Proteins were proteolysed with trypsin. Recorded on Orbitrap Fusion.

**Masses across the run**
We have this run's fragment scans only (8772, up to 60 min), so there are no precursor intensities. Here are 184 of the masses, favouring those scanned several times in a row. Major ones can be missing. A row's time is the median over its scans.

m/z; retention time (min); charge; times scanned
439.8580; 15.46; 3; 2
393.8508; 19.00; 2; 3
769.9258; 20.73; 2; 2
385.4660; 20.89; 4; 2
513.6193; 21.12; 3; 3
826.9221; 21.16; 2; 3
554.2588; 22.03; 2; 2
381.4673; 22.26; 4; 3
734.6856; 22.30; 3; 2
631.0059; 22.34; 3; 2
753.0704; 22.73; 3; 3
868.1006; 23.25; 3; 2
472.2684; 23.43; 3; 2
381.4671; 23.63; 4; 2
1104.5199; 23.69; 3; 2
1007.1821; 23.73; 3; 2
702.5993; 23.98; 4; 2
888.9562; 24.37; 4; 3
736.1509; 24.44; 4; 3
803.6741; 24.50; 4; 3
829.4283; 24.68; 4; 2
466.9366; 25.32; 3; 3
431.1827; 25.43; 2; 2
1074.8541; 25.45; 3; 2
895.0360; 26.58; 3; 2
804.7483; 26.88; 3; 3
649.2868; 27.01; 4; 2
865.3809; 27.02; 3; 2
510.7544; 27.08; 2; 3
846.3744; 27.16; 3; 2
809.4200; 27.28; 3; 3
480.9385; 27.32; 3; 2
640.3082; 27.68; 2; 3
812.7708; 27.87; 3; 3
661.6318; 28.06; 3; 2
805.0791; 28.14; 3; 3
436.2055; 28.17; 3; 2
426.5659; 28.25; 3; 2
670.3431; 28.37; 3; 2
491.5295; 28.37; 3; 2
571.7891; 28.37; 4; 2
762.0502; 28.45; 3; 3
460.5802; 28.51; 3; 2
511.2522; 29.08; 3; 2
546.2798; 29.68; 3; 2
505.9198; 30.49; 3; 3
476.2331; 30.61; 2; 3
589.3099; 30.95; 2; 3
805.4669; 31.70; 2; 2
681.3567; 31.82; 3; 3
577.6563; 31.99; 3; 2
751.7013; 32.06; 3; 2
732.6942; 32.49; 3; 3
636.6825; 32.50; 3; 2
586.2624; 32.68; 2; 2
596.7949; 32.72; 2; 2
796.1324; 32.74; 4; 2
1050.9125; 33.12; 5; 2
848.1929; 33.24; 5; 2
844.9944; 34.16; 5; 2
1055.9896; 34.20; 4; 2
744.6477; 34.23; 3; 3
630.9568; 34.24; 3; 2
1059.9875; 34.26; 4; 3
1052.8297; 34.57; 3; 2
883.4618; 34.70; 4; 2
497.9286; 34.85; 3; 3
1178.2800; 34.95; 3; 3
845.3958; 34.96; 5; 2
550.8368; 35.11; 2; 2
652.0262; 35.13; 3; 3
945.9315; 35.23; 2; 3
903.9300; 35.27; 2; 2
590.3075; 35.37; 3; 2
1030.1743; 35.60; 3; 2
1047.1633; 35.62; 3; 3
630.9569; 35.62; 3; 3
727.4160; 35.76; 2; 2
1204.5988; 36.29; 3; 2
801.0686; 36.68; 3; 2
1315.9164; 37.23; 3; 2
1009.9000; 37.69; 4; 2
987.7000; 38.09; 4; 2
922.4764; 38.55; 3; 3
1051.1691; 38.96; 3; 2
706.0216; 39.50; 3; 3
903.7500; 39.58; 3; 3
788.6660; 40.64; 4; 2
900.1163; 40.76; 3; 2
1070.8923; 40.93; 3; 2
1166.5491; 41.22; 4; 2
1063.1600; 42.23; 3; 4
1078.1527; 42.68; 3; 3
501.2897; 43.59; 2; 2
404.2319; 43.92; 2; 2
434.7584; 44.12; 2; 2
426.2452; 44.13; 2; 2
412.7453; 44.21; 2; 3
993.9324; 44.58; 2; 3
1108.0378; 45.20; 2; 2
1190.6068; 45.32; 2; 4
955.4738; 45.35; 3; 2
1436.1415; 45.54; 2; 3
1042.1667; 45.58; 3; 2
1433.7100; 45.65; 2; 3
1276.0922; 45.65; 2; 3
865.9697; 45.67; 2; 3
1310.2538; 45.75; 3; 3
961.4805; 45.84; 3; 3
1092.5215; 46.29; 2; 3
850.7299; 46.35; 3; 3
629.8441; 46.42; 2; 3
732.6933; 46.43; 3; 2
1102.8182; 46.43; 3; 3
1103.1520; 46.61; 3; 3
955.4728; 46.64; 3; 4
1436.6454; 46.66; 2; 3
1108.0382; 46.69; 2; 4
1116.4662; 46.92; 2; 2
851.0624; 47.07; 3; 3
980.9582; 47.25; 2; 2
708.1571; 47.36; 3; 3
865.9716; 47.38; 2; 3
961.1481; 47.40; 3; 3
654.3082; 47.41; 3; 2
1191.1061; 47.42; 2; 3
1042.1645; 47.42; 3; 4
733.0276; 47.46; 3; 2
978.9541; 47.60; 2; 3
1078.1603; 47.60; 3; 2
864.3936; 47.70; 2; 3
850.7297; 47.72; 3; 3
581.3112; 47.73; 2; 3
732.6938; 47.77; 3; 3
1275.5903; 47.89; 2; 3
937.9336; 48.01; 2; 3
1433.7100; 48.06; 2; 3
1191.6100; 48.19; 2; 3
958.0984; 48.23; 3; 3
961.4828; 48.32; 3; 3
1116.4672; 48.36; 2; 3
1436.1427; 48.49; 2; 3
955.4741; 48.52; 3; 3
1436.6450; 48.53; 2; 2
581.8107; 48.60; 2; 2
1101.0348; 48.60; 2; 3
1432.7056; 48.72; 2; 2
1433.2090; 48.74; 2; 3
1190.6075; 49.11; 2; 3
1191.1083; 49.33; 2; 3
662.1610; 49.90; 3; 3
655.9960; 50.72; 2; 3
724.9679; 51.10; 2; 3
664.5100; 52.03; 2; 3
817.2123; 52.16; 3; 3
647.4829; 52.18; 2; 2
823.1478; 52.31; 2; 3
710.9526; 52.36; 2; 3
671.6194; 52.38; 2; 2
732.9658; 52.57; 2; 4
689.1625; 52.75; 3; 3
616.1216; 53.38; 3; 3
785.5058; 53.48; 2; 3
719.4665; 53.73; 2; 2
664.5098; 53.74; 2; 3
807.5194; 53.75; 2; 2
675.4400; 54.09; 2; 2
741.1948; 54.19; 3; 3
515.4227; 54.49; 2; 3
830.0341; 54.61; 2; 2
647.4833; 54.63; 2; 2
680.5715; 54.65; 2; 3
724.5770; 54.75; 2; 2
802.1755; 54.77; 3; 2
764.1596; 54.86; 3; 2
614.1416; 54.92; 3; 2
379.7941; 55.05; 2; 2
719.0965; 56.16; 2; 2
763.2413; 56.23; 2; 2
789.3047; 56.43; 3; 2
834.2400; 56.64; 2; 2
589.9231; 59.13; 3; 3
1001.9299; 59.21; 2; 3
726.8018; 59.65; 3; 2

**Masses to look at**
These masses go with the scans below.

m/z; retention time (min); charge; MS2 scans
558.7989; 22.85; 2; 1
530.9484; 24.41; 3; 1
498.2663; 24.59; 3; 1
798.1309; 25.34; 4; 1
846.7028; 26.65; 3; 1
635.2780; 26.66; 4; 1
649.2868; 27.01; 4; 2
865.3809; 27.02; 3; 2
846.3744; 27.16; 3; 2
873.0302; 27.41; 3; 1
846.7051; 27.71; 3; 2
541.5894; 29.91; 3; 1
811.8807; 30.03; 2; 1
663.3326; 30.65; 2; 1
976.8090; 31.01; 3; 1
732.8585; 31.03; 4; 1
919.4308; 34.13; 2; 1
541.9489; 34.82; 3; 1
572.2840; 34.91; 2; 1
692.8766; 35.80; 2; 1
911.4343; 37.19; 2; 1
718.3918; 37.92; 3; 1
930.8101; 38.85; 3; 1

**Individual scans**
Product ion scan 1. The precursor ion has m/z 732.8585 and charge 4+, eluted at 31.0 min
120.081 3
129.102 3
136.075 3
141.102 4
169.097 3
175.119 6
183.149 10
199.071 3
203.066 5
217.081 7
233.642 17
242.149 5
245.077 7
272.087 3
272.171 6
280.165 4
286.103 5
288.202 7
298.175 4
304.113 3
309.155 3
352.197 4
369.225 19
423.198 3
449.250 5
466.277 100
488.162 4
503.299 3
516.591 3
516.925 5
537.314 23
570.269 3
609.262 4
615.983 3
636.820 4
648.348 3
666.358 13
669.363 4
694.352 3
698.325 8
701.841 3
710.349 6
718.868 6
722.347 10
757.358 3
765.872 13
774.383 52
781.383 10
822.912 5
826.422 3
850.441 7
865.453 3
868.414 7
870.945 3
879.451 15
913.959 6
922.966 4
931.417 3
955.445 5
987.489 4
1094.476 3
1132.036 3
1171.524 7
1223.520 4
Matched peaks:
* 175.119 = y_1
* 272.171 = y_2
* 369.225 = y_3
* 466.277 = y_4
* 233.642 = y_4^2+
* 537.314 = y_5
* 666.358 = y_6
* 781.383 = y_7
* 868.414 = y_8
* 955.445 = y_9
* 1171.524 = y_11
* 169.097 = b_2
* 609.262 = b_6
* 722.347 = b_7
* 850.441 = b_8
* 636.820 = b_12^2+
* 710.349 = b_13^2+
* 774.383 = b_14^2+
* 516.591 = b_14^3+
* 822.912 = b_15^2+
* 879.451 = b_16^2+
* 922.966 = b_17^2+
* 987.489 = b_18^2+
* 1132.036 = b_21^2+
* 352.197 = y_3-17
* 449.250 = y_4-17
* 648.348 = y_6-18
* 701.841 = b_13-17^2+
* 765.872 = b_14-17^2+
* 870.945 = b_16-17^2+
* 913.959 = b_17-18^2+
* 141.102 = a_2
* 242.149 = a_3
* 694.352 = a_7
* 199.071 = int. SE-18
* 203.066 = int. SD
* 217.081 = int. SE
* 245.077 = int. DE
* 280.165 = int. PIS-18
* 286.103 = int. SES-18
* 298.175 = int. PIS
* 304.113 = int. SES
* 309.155 = int. PPN
* 423.198 = int. PTSH
* 570.269 = int. PPNNF
* 698.325 = int. PPNNFQ
* 120.081 = Imm-F
* 516.925 = b_14^3+ M+1
Possible identities:
* APTSHDLKPPNNFQPISESSDEAPPPR [confident, 99%]

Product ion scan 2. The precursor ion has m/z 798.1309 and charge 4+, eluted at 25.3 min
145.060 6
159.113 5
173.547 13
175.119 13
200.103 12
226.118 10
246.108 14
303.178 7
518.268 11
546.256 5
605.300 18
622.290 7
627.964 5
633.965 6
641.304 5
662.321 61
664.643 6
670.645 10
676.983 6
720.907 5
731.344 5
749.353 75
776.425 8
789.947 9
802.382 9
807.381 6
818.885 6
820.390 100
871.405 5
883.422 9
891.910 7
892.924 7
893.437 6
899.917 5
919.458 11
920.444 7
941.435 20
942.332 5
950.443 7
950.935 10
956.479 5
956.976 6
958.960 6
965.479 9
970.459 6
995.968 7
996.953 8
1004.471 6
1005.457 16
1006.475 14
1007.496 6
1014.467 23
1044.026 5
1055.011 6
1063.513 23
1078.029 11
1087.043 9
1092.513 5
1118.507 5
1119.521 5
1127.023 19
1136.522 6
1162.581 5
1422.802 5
Matched peaks:
* 175.119 = y_1
* 303.178 = y_2
* 518.268 = y_4
* 605.300 = y_5
* 662.321 = y_6
* 749.353 = y_7
* 820.390 = y_8
* 919.458 = y_9
* 1063.513 = y_11
* 1162.581 = y_12
* 145.060 = b_2
* 246.108 = b_3
* 807.381 = b_16^2+
* 871.405 = b_17^2+
* 899.917 = b_18^2+
* 950.443 = b_19^2+
* 633.965 = b_19^3+
* 1014.467 = b_20^2+
* 1092.513 = b_22^2+
* 731.344 = y_7-18
* 802.382 = y_8-18
* 941.435 = b_19-18^2+
* 965.479 = b_20-98^2+
* 1005.457 = b_20-18^2+
* 1087.043 = b_23-98^2+
* 1127.023 = b_23-18^2+
Possible identities:
* SGTPAVGAHRKS[Phospho]PTADQGTQVGSVASGSSQQR [fairly confident, 90%]
* SGTPAVGAHRKSPT[Phospho]ADQGTQVGSVASGSSQQR [doubtful, 5%]

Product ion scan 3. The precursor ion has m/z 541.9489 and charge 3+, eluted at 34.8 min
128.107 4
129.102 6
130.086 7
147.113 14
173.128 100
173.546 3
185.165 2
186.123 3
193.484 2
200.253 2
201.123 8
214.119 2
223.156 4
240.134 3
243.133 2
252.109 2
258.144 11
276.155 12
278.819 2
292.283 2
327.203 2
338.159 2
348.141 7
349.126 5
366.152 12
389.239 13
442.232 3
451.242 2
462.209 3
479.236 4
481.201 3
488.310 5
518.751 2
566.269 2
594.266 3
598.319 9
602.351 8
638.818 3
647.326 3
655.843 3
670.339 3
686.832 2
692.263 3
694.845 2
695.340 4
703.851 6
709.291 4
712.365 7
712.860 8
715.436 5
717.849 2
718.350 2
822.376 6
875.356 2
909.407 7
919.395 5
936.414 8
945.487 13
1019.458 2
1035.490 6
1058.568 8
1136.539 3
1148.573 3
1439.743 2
Matched peaks:
* 147.113 = y_1
* 276.155 = y_2
* 389.239 = y_3
* 488.310 = y_4
* 602.351 = y_5
* 715.436 = y_6
* 945.487 = y_8
* 1058.568 = y_9
* 598.319 = y_10^2+
* 712.365 = y_12^2+
* 201.123 = b_2
* 566.269 = b_5
* 909.407 = b_8
* 1136.539 = b_10
* 129.102 = y_1-18
* 130.086 = y_1-17
* 258.144 = y_2-18
* 703.851 = y_12-17^2+
* 173.128 = a_2
* 186.123 = int. NV-28
* 214.119 = int. NV
* 243.133 = int. LE
* 252.109 = int. NH
* 327.203 = int. LNV
* 366.152 = int. NNH
* 442.232 = int. DLNV
* 479.236 = int. LNNH
* 481.201 = int. HLDD
Possible identities:
* SLNNHLDDLNVLEK [confident, 99%]

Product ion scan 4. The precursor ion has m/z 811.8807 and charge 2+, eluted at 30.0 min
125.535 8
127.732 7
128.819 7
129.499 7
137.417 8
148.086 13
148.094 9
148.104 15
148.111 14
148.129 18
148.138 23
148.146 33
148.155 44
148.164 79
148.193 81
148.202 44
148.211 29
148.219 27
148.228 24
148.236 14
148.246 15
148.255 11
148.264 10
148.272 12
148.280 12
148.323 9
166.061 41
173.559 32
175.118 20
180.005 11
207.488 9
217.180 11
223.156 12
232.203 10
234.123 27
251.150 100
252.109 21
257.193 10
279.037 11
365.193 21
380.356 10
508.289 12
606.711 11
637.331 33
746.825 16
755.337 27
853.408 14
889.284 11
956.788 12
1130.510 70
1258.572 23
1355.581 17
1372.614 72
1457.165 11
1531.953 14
Matched peaks:
* 175.118 = y_1
* 508.289 = y_4
* 637.331 = y_5
* 853.408 = y_7
* 1130.510 = y_10
* 1258.572 = y_11
* 1372.614 = y_12
* 755.337 = y_13^2+
* 251.150 = b_2
* 365.193 = b_3
* 1355.581 = y_12-17
* 746.825 = y_13-17^2+
* 223.156 = a_2
Possible identities:
* IHNQGGYTDEFSVR [confident, 99%]

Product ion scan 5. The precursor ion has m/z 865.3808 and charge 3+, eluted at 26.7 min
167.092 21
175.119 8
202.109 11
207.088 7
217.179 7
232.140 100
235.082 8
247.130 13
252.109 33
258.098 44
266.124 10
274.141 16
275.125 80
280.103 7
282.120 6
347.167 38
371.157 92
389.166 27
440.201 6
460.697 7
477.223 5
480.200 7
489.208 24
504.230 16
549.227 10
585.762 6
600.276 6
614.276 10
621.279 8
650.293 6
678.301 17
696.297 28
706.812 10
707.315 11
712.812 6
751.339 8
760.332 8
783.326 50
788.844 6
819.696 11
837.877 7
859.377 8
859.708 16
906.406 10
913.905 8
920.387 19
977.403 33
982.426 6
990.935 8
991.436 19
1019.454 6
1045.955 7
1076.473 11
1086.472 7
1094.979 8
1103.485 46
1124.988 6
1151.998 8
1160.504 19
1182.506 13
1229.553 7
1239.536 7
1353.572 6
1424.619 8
Matched peaks:
* 175.119 = y_1
* 232.140 = y_2
* 347.167 = y_3
* 549.227 = y_5
* 696.297 = y_6
* 783.326 = y_7
* 977.403 = y_8
* 489.208 = y_8^2+
* 1076.473 = y_9
* 1239.536 = y_10
* 1353.572 = y_11
* 1424.619 = y_12
* 712.812 = y_12^2+
* 990.935 = y_16^2+
* 1103.485 = y_18^2+
* 1160.504 = y_19^2+
* 819.696 = y_20^3+
* 275.125 = b_2
* 389.166 = b_3
* 614.276 = b_5
* 751.339 = b_6
* 440.201 = b_7^2+
* 504.230 = b_8^2+
* 585.762 = b_9^2+
* 621.279 = b_10^2+
* 678.301 = b_11^2+
* 906.406 = b_14^2+
* 480.200 = y_8-18^2+
* 982.426 = y_16-17^2+
* 1045.955 = y_17-18^2+
* 1094.979 = y_18-17^2+
* 1151.998 = y_19-17^2+
* 371.157 = b_3-18
* 247.130 = a_2
* 859.377 = precursor-18^3+
* 859.708 = precursor-17^3+
* 252.109 = int. HN
* 266.124 = int. QH
* 282.120 = int. H[Carbamidomethyl]S
* 477.223 = int. HNPQ
* 991.436 = y_16^2+ M+1
Possible identities:
* HHNPQHQQYANYVH[Carbamidomethyl]SFSDDGR [leaning, 65%]
* other [doubtful, 35%]

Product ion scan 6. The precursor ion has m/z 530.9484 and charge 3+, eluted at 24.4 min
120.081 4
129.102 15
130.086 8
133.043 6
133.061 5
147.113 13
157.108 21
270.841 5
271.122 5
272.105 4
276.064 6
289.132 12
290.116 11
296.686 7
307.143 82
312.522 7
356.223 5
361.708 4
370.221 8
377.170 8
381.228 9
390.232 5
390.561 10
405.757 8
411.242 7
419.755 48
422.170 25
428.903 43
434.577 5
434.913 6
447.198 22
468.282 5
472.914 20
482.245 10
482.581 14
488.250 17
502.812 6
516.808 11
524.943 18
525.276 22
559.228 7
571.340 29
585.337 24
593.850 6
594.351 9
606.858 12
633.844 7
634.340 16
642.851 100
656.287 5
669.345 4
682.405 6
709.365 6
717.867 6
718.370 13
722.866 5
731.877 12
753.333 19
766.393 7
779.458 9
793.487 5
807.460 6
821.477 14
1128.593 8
Matched peaks:
* 147.113 = y_1
* 307.143 = y_2
* 422.170 = y_3
* 559.228 = y_4
* 656.287 = y_5
* 753.333 = y_6
* 377.170 = y_6^2+
* 669.345 = y_11^2+
* 717.867 = y_12^2+
* 296.686 = b_5^2+
* 370.221 = b_6^2+
* 419.755 = b_7^2+
* 468.282 = b_8^2+
* 516.808 = b_9^2+
* 585.337 = b_10^2+
* 642.851 = b_11^2+
* 722.866 = b_12^2+
* 129.102 = y_1-18
* 130.086 = y_1-17
* 289.132 = y_2-18
* 290.116 = y_2-17
* 361.708 = b_6-17^2+
* 821.477 = b_7-17
* 411.242 = b_7-17^2+
* 633.844 = b_11-18^2+
* 634.340 = b_11-17^2+
* 524.943 = precursor-18^3+
* 525.276 = precursor-17^3+
* 276.064 = int. DC[Carbamidomethyl]
* 447.198 = int. PPHD
* 682.405 = int. PPAR[Methyl]FV
* 120.081 = Imm-F
* 133.043 = Imm-C(cam)
Possible identities:
* RPPAR[Methyl]FVPPHDC[Carbamidomethyl]K [fairly confident, 85%]
* other [doubtful, 15%]

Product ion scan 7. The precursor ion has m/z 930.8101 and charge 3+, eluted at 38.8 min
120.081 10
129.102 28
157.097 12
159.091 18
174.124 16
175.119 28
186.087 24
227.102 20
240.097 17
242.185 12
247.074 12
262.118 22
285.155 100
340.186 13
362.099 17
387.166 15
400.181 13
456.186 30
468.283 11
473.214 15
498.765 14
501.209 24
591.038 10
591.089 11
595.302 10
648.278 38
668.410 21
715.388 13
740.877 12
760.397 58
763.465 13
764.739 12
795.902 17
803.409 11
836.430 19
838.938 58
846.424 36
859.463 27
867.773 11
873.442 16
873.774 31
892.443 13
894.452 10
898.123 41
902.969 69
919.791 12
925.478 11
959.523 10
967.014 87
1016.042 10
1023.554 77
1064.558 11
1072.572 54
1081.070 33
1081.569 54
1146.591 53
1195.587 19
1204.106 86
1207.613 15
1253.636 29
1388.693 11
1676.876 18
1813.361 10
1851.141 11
Matched peaks:
* 175.119 = y_1
* 595.302 = y_4
* 795.902 = y_12^2+
* 846.424 = y_13^2+
* 902.969 = y_14^2+
* 967.014 = y_15^2+
* 1023.554 = y_16^2+
* 1081.070 = y_17^2+
* 1146.591 = y_18^2+
* 1204.106 = y_19^2+
* 1253.636 = y_20^2+
* 157.097 = b_2
* 285.155 = b_3
* 1388.693 = y_10-17
* 894.452 = y_14-17^2+
* 1195.587 = y_19-17^2+
* 1081.569 = b_10-18
* 129.102 = a_2
* 186.087 = int. GQ
* 242.185 = int. IK
* 247.074 = int. DM
* 362.099 = int. DMD
* 400.181 = int. GQVD
* 120.081 = Imm-F
Possible identities:
* VGQVDMDIKLTGQFIREQHC[Carbamidomethyl]LFR [confident, 99%]

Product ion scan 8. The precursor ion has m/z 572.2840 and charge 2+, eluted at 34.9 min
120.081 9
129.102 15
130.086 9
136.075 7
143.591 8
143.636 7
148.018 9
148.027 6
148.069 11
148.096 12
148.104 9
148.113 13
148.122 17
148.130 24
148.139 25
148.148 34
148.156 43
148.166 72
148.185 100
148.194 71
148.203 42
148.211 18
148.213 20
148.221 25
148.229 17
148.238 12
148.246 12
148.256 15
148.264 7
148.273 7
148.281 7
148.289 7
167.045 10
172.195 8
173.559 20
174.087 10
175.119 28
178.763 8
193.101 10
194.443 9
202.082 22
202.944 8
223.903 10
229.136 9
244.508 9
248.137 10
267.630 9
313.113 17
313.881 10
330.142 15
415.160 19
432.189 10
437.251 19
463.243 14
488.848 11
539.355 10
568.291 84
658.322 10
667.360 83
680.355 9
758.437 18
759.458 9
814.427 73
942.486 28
Matched peaks:
* 175.119 = y_1
* 437.251 = y_3
* 568.291 = y_4
* 667.360 = y_5
* 814.427 = y_6
* 942.486 = y_7
* 202.082 = b_2
* 330.142 = b_3
* 313.113 = b_3-17
* 174.087 = a_2
* 120.081 = Imm-F
* 136.075 = Imm-Y
Possible identities:
* SNQFVMYVR [confident, 99%]

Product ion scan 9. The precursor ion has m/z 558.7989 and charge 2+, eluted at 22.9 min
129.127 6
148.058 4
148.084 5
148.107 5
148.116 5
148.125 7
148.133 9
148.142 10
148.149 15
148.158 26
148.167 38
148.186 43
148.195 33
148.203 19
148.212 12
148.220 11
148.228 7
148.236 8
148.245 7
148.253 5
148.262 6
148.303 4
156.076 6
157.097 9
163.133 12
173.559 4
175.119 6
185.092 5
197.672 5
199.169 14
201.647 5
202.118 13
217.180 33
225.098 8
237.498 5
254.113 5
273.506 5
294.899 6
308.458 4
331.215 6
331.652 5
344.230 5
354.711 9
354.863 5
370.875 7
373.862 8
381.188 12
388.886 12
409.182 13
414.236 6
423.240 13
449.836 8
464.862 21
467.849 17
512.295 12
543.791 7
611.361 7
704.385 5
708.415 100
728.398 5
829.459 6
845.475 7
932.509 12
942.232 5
Matched peaks:
* 175.119 = y_1
* 512.295 = y_4
* 611.361 = y_5
* 708.415 = y_6
* 354.711 = y_6^2+
* 845.475 = y_7
* 423.240 = y_7^2+
* 932.509 = y_8
* 185.092 = b_2
* 409.182 = b_4
* 414.236 = y_7-18^2+
* 254.113 = b_3-18
* 157.097 = a_2
* 381.188 = a_4
Possible identities:
* SPSHPVHLSR [confident, 99%]

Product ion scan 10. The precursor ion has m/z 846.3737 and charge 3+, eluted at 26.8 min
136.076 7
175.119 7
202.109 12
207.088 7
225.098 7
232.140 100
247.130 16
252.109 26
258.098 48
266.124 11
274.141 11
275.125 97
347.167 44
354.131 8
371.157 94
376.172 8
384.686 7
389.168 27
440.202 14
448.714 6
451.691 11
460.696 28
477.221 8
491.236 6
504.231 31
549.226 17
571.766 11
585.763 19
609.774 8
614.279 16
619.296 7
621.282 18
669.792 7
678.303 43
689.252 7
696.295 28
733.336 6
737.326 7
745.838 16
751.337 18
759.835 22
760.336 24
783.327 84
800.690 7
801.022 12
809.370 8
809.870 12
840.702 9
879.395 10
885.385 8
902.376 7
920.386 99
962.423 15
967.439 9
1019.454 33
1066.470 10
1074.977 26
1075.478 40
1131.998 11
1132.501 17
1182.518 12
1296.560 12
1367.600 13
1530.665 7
Matched peaks:
* 175.119 = y_1
* 232.140 = y_2
* 347.167 = y_3
* 549.226 = y_5
* 696.295 = y_6
* 783.327 = y_7
* 920.386 = y_8
* 460.696 = y_8^2+
* 1019.454 = y_9
* 1182.518 = y_10
* 1296.560 = y_11
* 1367.600 = y_12
* 1530.665 = y_13
* 962.423 = y_16^2+
* 1074.977 = y_18^2+
* 1131.998 = y_19^2+
* 800.690 = y_20^3+
* 275.125 = b_2
* 389.168 = b_3
* 614.279 = b_5
* 751.337 = b_6
* 376.172 = b_6^2+
* 879.395 = b_7
* 440.202 = b_7^2+
* 504.231 = b_8^2+
* 585.763 = b_9^2+
* 621.282 = b_10^2+
* 678.303 = b_11^2+
* 759.835 = b_12^2+
* 809.370 = b_13^2+
* 902.376 = y_8-18
* 451.691 = y_8-18^2+
* 885.385 = y_15-17^2+
* 1066.470 = y_18-17^2+
* 371.157 = b_3-18
* 669.792 = b_11-17^2+
* 247.130 = a_2
* 840.702 = precursor-17^3+
* 207.088 = int. HS-18
* 225.098 = int. HS
* 252.109 = int. HN
* 266.124 = int. QH
* 477.221 = int. HNPQ
* 491.236 = int. PQHQ
* 619.296 = int. PQHQQ
* 136.076 = Imm-Y
* 760.336 = b_12^2+ M+1
* 801.022 = y_20^3+ M+1
* 809.870 = b_13^2+ M+1
* 1075.478 = y_18^2+ M+1
* 1132.501 = y_19^2+ M+1
Possible identities:
* HHNPQHQQYANYVHSFSDDGR [confident, 99%]

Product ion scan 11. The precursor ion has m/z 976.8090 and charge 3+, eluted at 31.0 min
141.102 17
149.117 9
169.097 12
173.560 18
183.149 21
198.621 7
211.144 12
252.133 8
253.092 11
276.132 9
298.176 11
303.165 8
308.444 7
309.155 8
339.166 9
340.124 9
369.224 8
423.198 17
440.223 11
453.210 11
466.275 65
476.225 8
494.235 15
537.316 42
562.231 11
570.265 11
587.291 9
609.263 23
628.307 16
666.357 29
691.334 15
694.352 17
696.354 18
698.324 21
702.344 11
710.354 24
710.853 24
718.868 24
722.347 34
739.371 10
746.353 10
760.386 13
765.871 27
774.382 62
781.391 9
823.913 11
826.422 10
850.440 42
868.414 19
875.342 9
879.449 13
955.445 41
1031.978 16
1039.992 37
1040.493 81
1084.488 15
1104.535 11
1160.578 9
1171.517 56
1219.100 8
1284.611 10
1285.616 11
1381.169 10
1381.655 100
The same neutral mass as scan 1, in a different charge state and at about the same time. The peaks in common include that scan's b_16^2+, y_3, y_4, y_5, y_6, y_8, y_9 and y_11.
Matched peaks:
* 369.224 = y_3
* 466.275 = y_4
* 537.316 = y_5
* 666.357 = y_6
* 868.414 = y_8
* 955.445 = y_9
* 1084.488 = y_10
* 1171.517 = y_11
* 1284.611 = y_12
* 1381.655 = y_13
* 691.334 = y_13^2+
* 1039.992 = y_19^2+
* 1160.578 = y_21^2+
* 169.097 = b_2
* 494.235 = b_5
* 609.263 = b_6
* 722.347 = b_7
* 850.440 = b_8
* 710.354 = b_13^2+
* 774.382 = b_14^2+
* 879.449 = b_16^2+
* 746.353 = y_14-18^2+
* 252.133 = b_3-18
* 339.166 = b_4-18
* 476.225 = b_5-18
* 628.307 = b_12-17^2+
* 765.871 = b_14-17^2+
* 141.102 = a_2
* 694.352 = a_7
* 183.149 = int. PI-28
* 211.144 = int. PI
* 253.092 = int. HD
* 276.132 = int. FQ
* 298.176 = int. PIS
* 309.155 = int. PPN
* 340.124 = int. SHD
* 423.198 = int. PTSH
* 453.210 = int. SHDL
* 570.265 = int. PPNNF
* 698.324 = int. PPNNFQ
* 710.853 = b_13^2+ M+1
* 1040.493 = y_19^2+ M+1
* 1285.616 = y_12 M+1
Possible identities:
* APTSHDLKPPNNFQPISESSDEAPPPR [confident, 99%]

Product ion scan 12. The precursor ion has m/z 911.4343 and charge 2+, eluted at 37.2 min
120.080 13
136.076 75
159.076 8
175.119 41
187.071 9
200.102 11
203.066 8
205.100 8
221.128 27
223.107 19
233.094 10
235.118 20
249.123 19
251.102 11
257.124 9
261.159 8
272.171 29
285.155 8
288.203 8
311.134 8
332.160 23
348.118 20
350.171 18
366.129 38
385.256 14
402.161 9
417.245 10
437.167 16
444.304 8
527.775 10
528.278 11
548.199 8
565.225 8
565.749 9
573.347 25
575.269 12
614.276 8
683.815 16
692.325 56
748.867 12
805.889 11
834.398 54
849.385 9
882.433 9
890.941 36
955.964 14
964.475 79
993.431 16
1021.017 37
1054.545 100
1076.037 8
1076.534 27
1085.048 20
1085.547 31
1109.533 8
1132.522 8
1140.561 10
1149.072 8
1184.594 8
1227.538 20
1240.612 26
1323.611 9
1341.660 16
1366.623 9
Matched peaks:
* 175.119 = y_1
* 272.171 = y_2
* 385.256 = y_3
* 1054.545 = y_9
* 527.775 = y_9^2+
* 1240.612 = y_11
* 1341.660 = y_12
* 249.123 = b_2
* 350.171 = b_3
* 993.431 = b_9
* 332.160 = b_3-18
* 221.128 = a_2
* 120.080 = Imm-F
* 528.278 = y_9^2+ M+1
Possible identities:
* TFTMTGEPQNC[Carbamidomethyl]GILPR [confident, 99%]

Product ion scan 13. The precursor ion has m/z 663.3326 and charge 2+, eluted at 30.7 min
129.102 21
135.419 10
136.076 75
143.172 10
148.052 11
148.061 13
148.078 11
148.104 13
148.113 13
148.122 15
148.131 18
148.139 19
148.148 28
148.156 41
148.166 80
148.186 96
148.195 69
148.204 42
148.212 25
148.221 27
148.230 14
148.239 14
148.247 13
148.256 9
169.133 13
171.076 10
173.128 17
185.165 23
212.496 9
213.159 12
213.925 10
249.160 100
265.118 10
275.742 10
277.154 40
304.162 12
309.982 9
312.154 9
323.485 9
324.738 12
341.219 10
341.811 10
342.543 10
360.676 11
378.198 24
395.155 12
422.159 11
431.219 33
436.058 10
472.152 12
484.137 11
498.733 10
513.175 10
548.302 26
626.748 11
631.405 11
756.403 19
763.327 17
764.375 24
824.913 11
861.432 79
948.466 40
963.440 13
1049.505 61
Matched peaks:
* 548.302 = y_6
* 764.375 = y_8
* 861.432 = y_9
* 431.219 = y_9^2+
* 1049.505 = y_11
* 277.154 = b_2
* 378.198 = b_3
* 948.466 = b_9
* 129.102 = y_1-18
* 249.160 = a_2
* 136.076 = Imm-Y
Possible identities:
* LYTSPTDGLSGSK [confident, 99%]

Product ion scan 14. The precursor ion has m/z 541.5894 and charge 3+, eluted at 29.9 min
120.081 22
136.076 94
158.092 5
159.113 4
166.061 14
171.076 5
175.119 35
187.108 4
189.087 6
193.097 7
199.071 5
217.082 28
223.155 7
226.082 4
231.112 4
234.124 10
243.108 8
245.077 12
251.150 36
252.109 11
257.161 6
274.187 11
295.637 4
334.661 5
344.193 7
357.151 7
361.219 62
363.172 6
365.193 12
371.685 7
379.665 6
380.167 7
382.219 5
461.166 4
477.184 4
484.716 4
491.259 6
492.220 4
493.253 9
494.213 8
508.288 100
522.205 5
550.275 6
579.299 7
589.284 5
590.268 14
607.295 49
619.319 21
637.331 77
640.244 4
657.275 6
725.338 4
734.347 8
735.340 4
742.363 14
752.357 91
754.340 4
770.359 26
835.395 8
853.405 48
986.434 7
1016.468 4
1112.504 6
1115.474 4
Same neutral mass as scan 4, in a different charge state and at about the same time. The peaks in common include scan 4's b_2, b_3, y_1, y_4, y_5 and y_7.
Matched peaks:
* 175.119 = y_1
* 274.187 = y_2
* 361.219 = y_3
* 508.288 = y_4
* 637.331 = y_5
* 752.357 = y_6
* 853.405 = y_7
* 1016.468 = y_8
* 251.150 = b_2
* 365.193 = b_3
* 493.253 = b_4
* 550.275 = b_5
* 607.295 = b_6
* 770.359 = b_7
* 986.434 = b_9
* 1115.474 = b_10
* 158.092 = y_1-17
* 257.161 = y_2-17
* 344.193 = y_3-17
* 491.259 = y_4-17
* 619.319 = y_5-18
* 734.347 = y_6-18
* 835.395 = y_7-18
* 1112.504 = y_10-18
* 589.284 = b_6-18
* 590.268 = b_6-17
* 295.637 = b_6-17^2+
* 484.716 = b_9-18^2+
* 223.155 = a_2
* 579.299 = a_6
* 742.363 = a_7
* 159.113 = int. SV-28
* 187.108 = int. SV
* 189.087 = int. TD-28
* 199.071 = int. TD-18
* 217.082 = int. TD
* 243.108 = int. NQ
* 245.077 = int. DE
* 252.109 = int. HN
* 357.151 = int. NQGG
* 380.167 = int. HNQ
* 120.081 = Imm-F
* 136.076 = Imm-Y
Possible identities:
* IHNQGGYTDEFSVR [confident, 99%]

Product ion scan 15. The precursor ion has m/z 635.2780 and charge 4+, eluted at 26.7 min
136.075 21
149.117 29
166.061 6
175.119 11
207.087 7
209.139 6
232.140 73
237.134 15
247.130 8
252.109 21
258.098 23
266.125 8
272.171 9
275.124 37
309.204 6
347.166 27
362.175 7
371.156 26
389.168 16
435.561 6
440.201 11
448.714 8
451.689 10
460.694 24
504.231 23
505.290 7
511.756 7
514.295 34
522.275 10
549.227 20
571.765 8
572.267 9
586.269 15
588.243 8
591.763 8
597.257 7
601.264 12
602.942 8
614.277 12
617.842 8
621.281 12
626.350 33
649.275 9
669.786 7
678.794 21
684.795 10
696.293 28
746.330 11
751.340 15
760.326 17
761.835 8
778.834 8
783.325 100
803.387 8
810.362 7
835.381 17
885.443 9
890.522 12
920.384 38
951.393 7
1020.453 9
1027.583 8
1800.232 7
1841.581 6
Compared with scan 10, this peptide measures about 0.98 Da heavier. Recurring here: that scan's y_1, y_2, y_3, y_5, y_6, y_7, y_8 and y_8^2+. Moved by the same mass, divided by the ion's charge: scan 10's b_11^2+ to 678.794, b_12^2+ to 760.326.
Matched peaks:
* 175.119 = y_1
* 232.140 = y_2
* 347.166 = y_3
* 549.227 = y_5
* 696.293 = y_6
* 783.325 = y_7
* 920.384 = y_8
* 460.694 = y_8^2+
* 591.763 = y_10^2+
* 649.275 = y_11^2+
* 684.795 = y_12^2+
* 275.124 = b_2
* 389.168 = b_3
* 614.277 = b_5
* 751.340 = b_6
* 440.201 = b_7^2+
* 504.231 = b_8^2+
* 621.281 = b_10^2+
* 678.794 = b_11^2+
* 760.326 = b_12^2+
* 451.689 = y_8-18^2+
* 371.156 = b_3-18
* 597.257 = b_5-17
* 669.786 = b_11-18^2+
* 247.130 = a_2
* 209.139 = int. VH-28
* 237.134 = int. VH
* 252.109 = int. HN
* 266.125 = int. QH
* 136.075 = Imm-Y
Possible identities:
* HHNPQHQQYAN[Deamidated]YVHSFSDDGR [confident, 99%]

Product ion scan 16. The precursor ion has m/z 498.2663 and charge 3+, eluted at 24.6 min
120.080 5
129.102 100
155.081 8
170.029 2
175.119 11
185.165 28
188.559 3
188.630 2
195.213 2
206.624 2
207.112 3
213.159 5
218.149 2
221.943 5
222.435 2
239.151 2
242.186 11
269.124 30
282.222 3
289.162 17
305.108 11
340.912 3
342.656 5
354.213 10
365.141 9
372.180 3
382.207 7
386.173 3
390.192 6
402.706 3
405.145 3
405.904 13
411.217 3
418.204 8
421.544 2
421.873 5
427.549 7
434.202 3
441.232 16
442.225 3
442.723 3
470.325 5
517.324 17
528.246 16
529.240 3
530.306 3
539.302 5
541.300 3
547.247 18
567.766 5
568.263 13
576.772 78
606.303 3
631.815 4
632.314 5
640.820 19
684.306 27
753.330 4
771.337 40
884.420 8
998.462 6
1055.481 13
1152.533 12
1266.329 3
Matched peaks:
* 175.119 = y_1
* 289.162 = y_2
* 418.204 = y_3
* 547.247 = y_4
* 684.306 = y_5
* 342.656 = y_5^2+
* 771.337 = y_6
* 386.173 = y_6^2+
* 884.420 = y_7
* 998.462 = y_8
* 1055.481 = y_9
* 528.246 = y_9^2+
* 1152.533 = y_10
* 576.772 = y_10^2+
* 640.820 = y_11^2+
* 427.549 = y_11^3+
* 213.159 = b_2
* 529.240 = y_4-18
* 753.330 = y_6-18
* 434.202 = y_7-17^2+
* 567.766 = y_10-18^2+
* 568.263 = y_10-17^2+
* 631.815 = y_11-18^2+
* 185.165 = a_2
* 155.081 = int. PG
* 242.186 = int. LK
* 269.124 = int. PGN
* 382.207 = int. PGNL
* 606.303 = int. PGNLSH
* 632.314 = y_11-18^2+ M+1
Possible identities:
* VLKPGNLSHEENR [confident, 99%]

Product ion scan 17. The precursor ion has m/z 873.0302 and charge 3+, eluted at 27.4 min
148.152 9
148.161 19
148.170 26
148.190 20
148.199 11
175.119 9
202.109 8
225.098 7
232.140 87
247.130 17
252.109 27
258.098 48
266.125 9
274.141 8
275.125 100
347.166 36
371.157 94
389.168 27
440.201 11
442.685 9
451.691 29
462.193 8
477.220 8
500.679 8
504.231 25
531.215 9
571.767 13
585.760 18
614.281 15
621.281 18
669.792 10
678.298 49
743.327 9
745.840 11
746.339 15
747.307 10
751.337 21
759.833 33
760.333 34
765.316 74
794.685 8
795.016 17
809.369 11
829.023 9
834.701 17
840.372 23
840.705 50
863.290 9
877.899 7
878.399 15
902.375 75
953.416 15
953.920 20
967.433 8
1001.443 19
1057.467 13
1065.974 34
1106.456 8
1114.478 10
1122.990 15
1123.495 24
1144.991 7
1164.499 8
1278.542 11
Against scan 10, the neutral mass is about 79.97 Da heavier. The peaks in common include that scan's b_9^2+, b_10^2+, b_11^2+, b_12^2+, b_13^2+, y_1, y_2 and y_3. Moved by the same mass, divided by the ion's charge: scan 10's y_7 to 863.290, y_8^2+ to 500.679.
Matched peaks:
* 175.119 = y_1
* 232.140 = y_2
* 347.166 = y_3
* 462.193 = y_4
* 863.290 = y_7
* 500.679 = y_8^2+
* 275.125 = b_2
* 389.168 = b_3
* 614.281 = b_5
* 751.337 = b_6
* 440.201 = b_7^2+
* 504.231 = b_8^2+
* 585.760 = b_9^2+
* 621.281 = b_10^2+
* 678.298 = b_11^2+
* 759.833 = b_12^2+
* 809.369 = b_13^2+
* 877.899 = b_14^2+
* 531.215 = y_5-98
* 765.316 = y_7-98
* 902.375 = y_8-98
* 451.691 = y_8-98^2+
* 1001.443 = y_9-98
* 1164.499 = y_10-98
* 1278.542 = y_11-98
* 953.416 = y_16-98^2+
* 1065.974 = y_18-98^2+
* 1106.456 = y_18-17^2+
* 1122.990 = y_19-98^2+
* 371.157 = b_3-18
* 669.792 = b_11-17^2+
* 247.130 = a_2
* 840.372 = precursor-98^3+
* 225.098 = int. HS
* 252.109 = int. HN
* 266.125 = int. QH
* 477.220 = int. HNPQ
* 760.333 = b_12^2+ M+1
* 840.705 = precursor-98^3+ M+1
* 878.399 = b_14^2+ M+1
* 953.920 = y_16-98^2+ M+1
* 1123.495 = y_19-98^2+ M+1
Possible identities:
* HHNPQHQQYANYVHSFS[Phospho]DDGR [leaning, 75%]
* HHNPQHQQYANYVHS[Phospho]FSDDGR [doubtful, 20%]

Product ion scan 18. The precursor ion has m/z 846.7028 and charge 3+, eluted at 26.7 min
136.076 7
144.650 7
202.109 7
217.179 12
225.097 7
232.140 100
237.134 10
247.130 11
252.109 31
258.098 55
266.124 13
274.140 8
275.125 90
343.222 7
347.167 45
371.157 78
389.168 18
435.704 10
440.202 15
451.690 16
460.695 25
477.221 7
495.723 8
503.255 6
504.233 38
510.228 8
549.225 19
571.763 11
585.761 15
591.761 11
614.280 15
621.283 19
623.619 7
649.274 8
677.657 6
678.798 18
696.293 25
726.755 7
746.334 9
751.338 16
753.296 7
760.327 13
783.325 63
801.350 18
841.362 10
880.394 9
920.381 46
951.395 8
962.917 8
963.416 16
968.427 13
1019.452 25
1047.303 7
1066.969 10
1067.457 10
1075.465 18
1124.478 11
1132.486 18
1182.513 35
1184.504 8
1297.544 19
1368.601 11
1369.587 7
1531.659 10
Same neutral mass as scan 15, at another charge and at about the same time. Shared peaks include scan 15's y_3, y_5, y_6, y_7, y_8, y_8^2+, y_10^2+ and y_11^2+.
Matched peaks:
* 232.140 = y_2
* 347.167 = y_3
* 549.225 = y_5
* 696.293 = y_6
* 783.325 = y_7
* 920.381 = y_8
* 460.695 = y_8^2+
* 1019.452 = y_9
* 510.228 = y_9^2+
* 1182.513 = y_10
* 591.761 = y_10^2+
* 1297.544 = y_11
* 649.274 = y_11^2+
* 1531.659 = y_13
* 962.917 = y_16^2+
* 1075.465 = y_18^2+
* 1132.486 = y_19^2+
* 275.125 = b_2
* 389.168 = b_3
* 614.280 = b_5
* 751.338 = b_6
* 440.202 = b_7^2+
* 504.233 = b_8^2+
* 585.761 = b_9^2+
* 621.283 = b_10^2+
* 678.798 = b_11^2+
* 760.327 = b_12^2+
* 451.690 = y_8-18^2+
* 371.157 = b_3-18
* 495.723 = b_8-17^2+
* 801.350 = b_13-17^2+
* 247.130 = a_2
* 225.097 = int. HS
* 237.134 = int. VH
* 252.109 = int. HN
* 266.124 = int. QH
* 477.221 = int. HNPQ
* 136.076 = Imm-Y
* 963.416 = y_16^2+ M+1
Possible identities:
* HHNPQHQQYAN[Deamidated]YVHSFSDDGR [confident, 99%]

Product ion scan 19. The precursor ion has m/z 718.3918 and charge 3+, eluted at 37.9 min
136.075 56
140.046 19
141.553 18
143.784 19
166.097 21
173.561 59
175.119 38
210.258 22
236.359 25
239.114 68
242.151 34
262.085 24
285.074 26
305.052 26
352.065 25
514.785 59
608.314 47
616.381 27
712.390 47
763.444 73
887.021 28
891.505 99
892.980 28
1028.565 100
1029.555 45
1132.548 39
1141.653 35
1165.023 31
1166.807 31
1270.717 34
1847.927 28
Matched peaks:
* 175.119 = y_1
* 616.381 = y_5
* 763.444 = y_6
* 891.505 = y_7
* 1028.565 = y_8
* 514.785 = y_8^2+
* 1141.653 = y_9
* 239.114 = b_2
* 608.314 = b_5
* 892.980 = y_14-17^2+
* 712.390 = precursor-18^3+
* 242.151 = int. LQ
* 136.075 = Imm-Y
Possible identities:
* HTLQQYLQLHQFLTQVR [confident, 99%]

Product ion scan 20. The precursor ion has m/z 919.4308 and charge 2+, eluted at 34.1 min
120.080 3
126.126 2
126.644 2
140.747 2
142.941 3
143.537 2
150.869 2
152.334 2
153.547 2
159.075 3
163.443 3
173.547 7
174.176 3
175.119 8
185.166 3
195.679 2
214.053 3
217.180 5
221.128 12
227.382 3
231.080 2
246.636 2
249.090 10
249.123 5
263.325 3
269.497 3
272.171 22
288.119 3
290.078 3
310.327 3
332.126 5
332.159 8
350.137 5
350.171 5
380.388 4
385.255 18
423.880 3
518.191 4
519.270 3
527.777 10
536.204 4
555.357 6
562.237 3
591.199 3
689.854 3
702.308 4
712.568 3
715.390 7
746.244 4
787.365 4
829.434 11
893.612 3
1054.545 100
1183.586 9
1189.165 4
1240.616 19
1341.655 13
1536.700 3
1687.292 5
Against scan 12, the neutral mass is about 15.99 Da heavier. The peaks in common include scan 12's b_3, y_1, y_2, y_3, y_9, y_9^2+, y_11 and y_12.
Matched peaks:
* 175.119 = y_1
* 272.171 = y_2
* 385.255 = y_3
* 555.357 = y_5
* 715.390 = y_6
* 829.434 = y_7
* 1054.545 = y_9
* 527.777 = y_9^2+
* 1183.586 = y_10
* 1240.616 = y_11
* 1341.655 = y_12
* 249.123 = b_2
* 350.171 = b_3
* 332.159 = b_3-18
* 221.128 = a_2
* 159.075 = int. TG
* 231.080 = int. TM[Oxidation]-18
* 249.090 = int. TM[Oxidation]
* 288.119 = int. TGE
* 332.126 = int. TM[Oxidation]T-18
* 350.137 = int. TM[Oxidation]T
* 120.080 = Imm-F
Possible identities:
* TFTM[Oxidation]TGEPQNC[Carbamidomethyl]GILPR [confident, 99%]

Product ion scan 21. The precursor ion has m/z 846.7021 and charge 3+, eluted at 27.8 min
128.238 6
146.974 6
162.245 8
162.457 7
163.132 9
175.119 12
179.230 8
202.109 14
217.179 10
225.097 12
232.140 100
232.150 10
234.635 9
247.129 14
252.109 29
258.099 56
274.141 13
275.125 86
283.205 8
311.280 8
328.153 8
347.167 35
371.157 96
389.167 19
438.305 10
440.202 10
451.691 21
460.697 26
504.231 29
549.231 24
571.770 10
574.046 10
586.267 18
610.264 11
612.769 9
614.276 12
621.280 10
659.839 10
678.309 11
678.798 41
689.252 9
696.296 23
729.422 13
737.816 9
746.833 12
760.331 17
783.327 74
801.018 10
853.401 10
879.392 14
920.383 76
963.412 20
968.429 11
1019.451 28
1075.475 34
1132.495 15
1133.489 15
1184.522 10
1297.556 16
Same neutral mass as scan 15, at another charge. Recurring here: scan 15's y_1, y_2, y_3, y_5, y_6, y_7, y_8 and y_8^2+.
Matched peaks:
* 175.119 = y_1
* 232.140 = y_2
* 347.167 = y_3
* 549.231 = y_5
* 696.296 = y_6
* 783.327 = y_7
* 920.383 = y_8
* 460.697 = y_8^2+
* 1019.451 = y_9
* 1297.556 = y_11
* 1075.475 = y_18^2+
* 1132.495 = y_19^2+
* 801.018 = y_20^3+
* 275.125 = b_2
* 389.167 = b_3
* 614.276 = b_5
* 879.392 = b_7
* 440.202 = b_7^2+
* 504.231 = b_8^2+
* 621.280 = b_10^2+
* 678.798 = b_11^2+
* 760.331 = b_12^2+
* 451.691 = y_8-18^2+
* 371.157 = b_3-18
* 612.769 = b_10-17^2+
* 247.129 = a_2
* 225.097 = int. HS
* 252.109 = int. HN
Possible identities:
* HHNPQHQQYAN[Deamidated]YVHSFSDDGR [confident, 98%]

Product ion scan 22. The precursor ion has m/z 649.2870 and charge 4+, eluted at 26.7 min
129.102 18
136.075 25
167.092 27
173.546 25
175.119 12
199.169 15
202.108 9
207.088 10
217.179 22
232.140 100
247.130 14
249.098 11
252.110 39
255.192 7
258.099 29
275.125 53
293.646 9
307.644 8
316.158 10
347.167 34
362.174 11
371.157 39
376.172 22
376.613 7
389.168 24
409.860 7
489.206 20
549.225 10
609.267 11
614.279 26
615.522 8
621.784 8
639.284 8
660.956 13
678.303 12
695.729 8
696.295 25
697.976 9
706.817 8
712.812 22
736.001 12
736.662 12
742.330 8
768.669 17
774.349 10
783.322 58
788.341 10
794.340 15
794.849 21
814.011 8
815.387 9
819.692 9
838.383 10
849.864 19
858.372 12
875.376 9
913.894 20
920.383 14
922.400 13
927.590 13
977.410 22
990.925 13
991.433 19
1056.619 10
Against scan 10, the neutral mass is about 57.02 Da heavier. Shared peaks include that scan's b_6^2+, b_11^2+, y_1, y_2, y_3, y_5, y_6 and y_7. Shifted by that mass, divided by the ion's charge: that scan's y_8 to 977.410, y_8^2+ to 489.206, y_16^2+ to 990.925, y_20^3+ to 819.692.
Matched peaks:
* 175.119 = y_1
* 232.140 = y_2
* 347.167 = y_3
* 549.225 = y_5
* 696.295 = y_6
* 783.322 = y_7
* 977.410 = y_8
* 489.206 = y_8^2+
* 712.812 = y_12^2+
* 794.340 = y_13^2+
* 858.372 = y_14^2+
* 922.400 = y_15^2+
* 990.925 = y_16^2+
* 660.956 = y_16^3+
* 736.001 = y_18^3+
* 819.692 = y_20^3+
* 275.125 = b_2
* 389.168 = b_3
* 614.279 = b_5
* 307.644 = b_5^2+
* 376.172 = b_6^2+
* 678.303 = b_11^2+
* 788.341 = b_19^3+
* 849.864 = y_14-17^2+
* 913.894 = y_15-17^2+
* 371.157 = b_3-18
* 247.130 = a_2
* 252.110 = int. HN
* 136.075 = Imm-Y
* 794.849 = y_13^2+ M+1
* 991.433 = y_16^2+ M+1
Possible identities:
* HHNPQHQQYANYVH[Carbamidomethyl]SFSDDGR [fairly confident, 90%]

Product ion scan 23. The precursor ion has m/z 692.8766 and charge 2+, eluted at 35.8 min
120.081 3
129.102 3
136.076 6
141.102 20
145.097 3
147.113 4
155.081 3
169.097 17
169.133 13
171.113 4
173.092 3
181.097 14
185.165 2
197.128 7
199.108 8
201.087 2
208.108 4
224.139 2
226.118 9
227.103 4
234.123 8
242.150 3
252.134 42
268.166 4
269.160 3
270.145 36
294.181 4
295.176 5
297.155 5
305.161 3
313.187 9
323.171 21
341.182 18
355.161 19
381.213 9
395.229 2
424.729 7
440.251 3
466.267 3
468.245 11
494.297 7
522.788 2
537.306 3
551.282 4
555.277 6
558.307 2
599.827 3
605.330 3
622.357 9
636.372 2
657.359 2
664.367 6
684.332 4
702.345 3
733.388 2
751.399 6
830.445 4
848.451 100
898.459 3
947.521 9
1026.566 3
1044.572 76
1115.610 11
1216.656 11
Matched peaks:
* 147.113 = y_1
* 294.181 = y_2
* 381.213 = y_3
* 494.297 = y_4
* 622.357 = y_5
* 751.399 = y_6
* 848.451 = y_7
* 424.729 = y_7^2+
* 947.521 = y_8
* 1044.572 = y_9
* 522.788 = y_9^2+
* 1115.610 = y_10
* 558.307 = y_10^2+
* 1216.656 = y_11
* 657.359 = y_12^2+
* 169.097 = b_2
* 270.145 = b_3
* 341.182 = b_4
* 537.306 = b_6
* 129.102 = y_1-18
* 605.330 = y_5-17
* 733.388 = y_6-18
* 830.445 = y_7-18
* 1026.566 = y_9-18
* 599.827 = y_11-18^2+
* 252.134 = b_3-18
* 323.171 = b_4-18
* 141.102 = a_2
* 242.150 = a_3
* 313.187 = a_4
* 145.097 = int. TA-28
* 155.081 = int. TA-18
* 169.133 = int. PV-28
* 171.113 = int. PT-28
* 173.092 = int. TA
* 181.097 = int. PT-18
* 197.128 = int. PV
* 199.108 = int. PT
* 227.103 = int. PE
* 268.166 = int. APV
* 355.161 = int. PEQ
* 466.267 = int. PTAPV
* 468.245 = int. PEQL
* 551.282 = int. PVPEQ
* 555.277 = int. PEQLS
* 664.367 = int. PVPEQL
* 702.345 = int. PEQLSF
* 120.081 = Imm-F
Possible identities:
* APTAPVPEQLSFK [confident, 99%]

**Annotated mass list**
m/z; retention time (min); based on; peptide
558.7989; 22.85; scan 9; SPSHPVHLSR
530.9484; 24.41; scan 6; RPPAR[Methyl]FVPPHDC[Carbamidomethyl]K
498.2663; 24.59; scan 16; VLKPGNLSHEENR
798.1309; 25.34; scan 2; SGTPAVGAHRKS[Phospho]PTADQGTQVGSVASGSSQQR (site uncertain)
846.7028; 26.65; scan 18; HHNPQHQQYAN[Deamidated]YVHSFSDDGR
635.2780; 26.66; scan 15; HHNPQHQQYAN[Deamidated]YVHSFSDDGR
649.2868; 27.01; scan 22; HHNPQHQQYANYVH[Carbamidomethyl]SFSDDGR
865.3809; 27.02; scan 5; HHNPQHQQYANYVH[Carbamidomethyl]SFSDDGR (uncertain)
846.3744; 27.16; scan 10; HHNPQHQQYANYVHSFSDDGR
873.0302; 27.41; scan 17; HHNPQHQQYANYVHSFS[Phospho]DDGR (site uncertain)
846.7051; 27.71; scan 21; HHNPQHQQYAN[Deamidated]YVHSFSDDGR
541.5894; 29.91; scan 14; IHNQGGYTDEFSVR
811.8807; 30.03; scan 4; IHNQGGYTDEFSVR
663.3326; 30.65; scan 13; LYTSPTDGLSGSK
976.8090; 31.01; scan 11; APTSHDLKPPNNFQPISESSDEAPPPR
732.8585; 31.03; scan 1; APTSHDLKPPNNFQPISESSDEAPPPR
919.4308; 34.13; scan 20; TFTM[Oxidation]TGEPQNC[Carbamidomethyl]GILPR
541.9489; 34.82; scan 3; SLNNHLDDLNVLEK
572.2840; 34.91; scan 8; SNQFVMYVR
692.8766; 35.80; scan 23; APTAPVPEQLSFK
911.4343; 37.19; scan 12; TFTMTGEPQNC[Carbamidomethyl]GILPR
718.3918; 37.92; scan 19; HTLQQYLQLHQFLTQVR
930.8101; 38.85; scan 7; VGQVDMDIKLTGQFIREQHC[Carbamidomethyl]LFR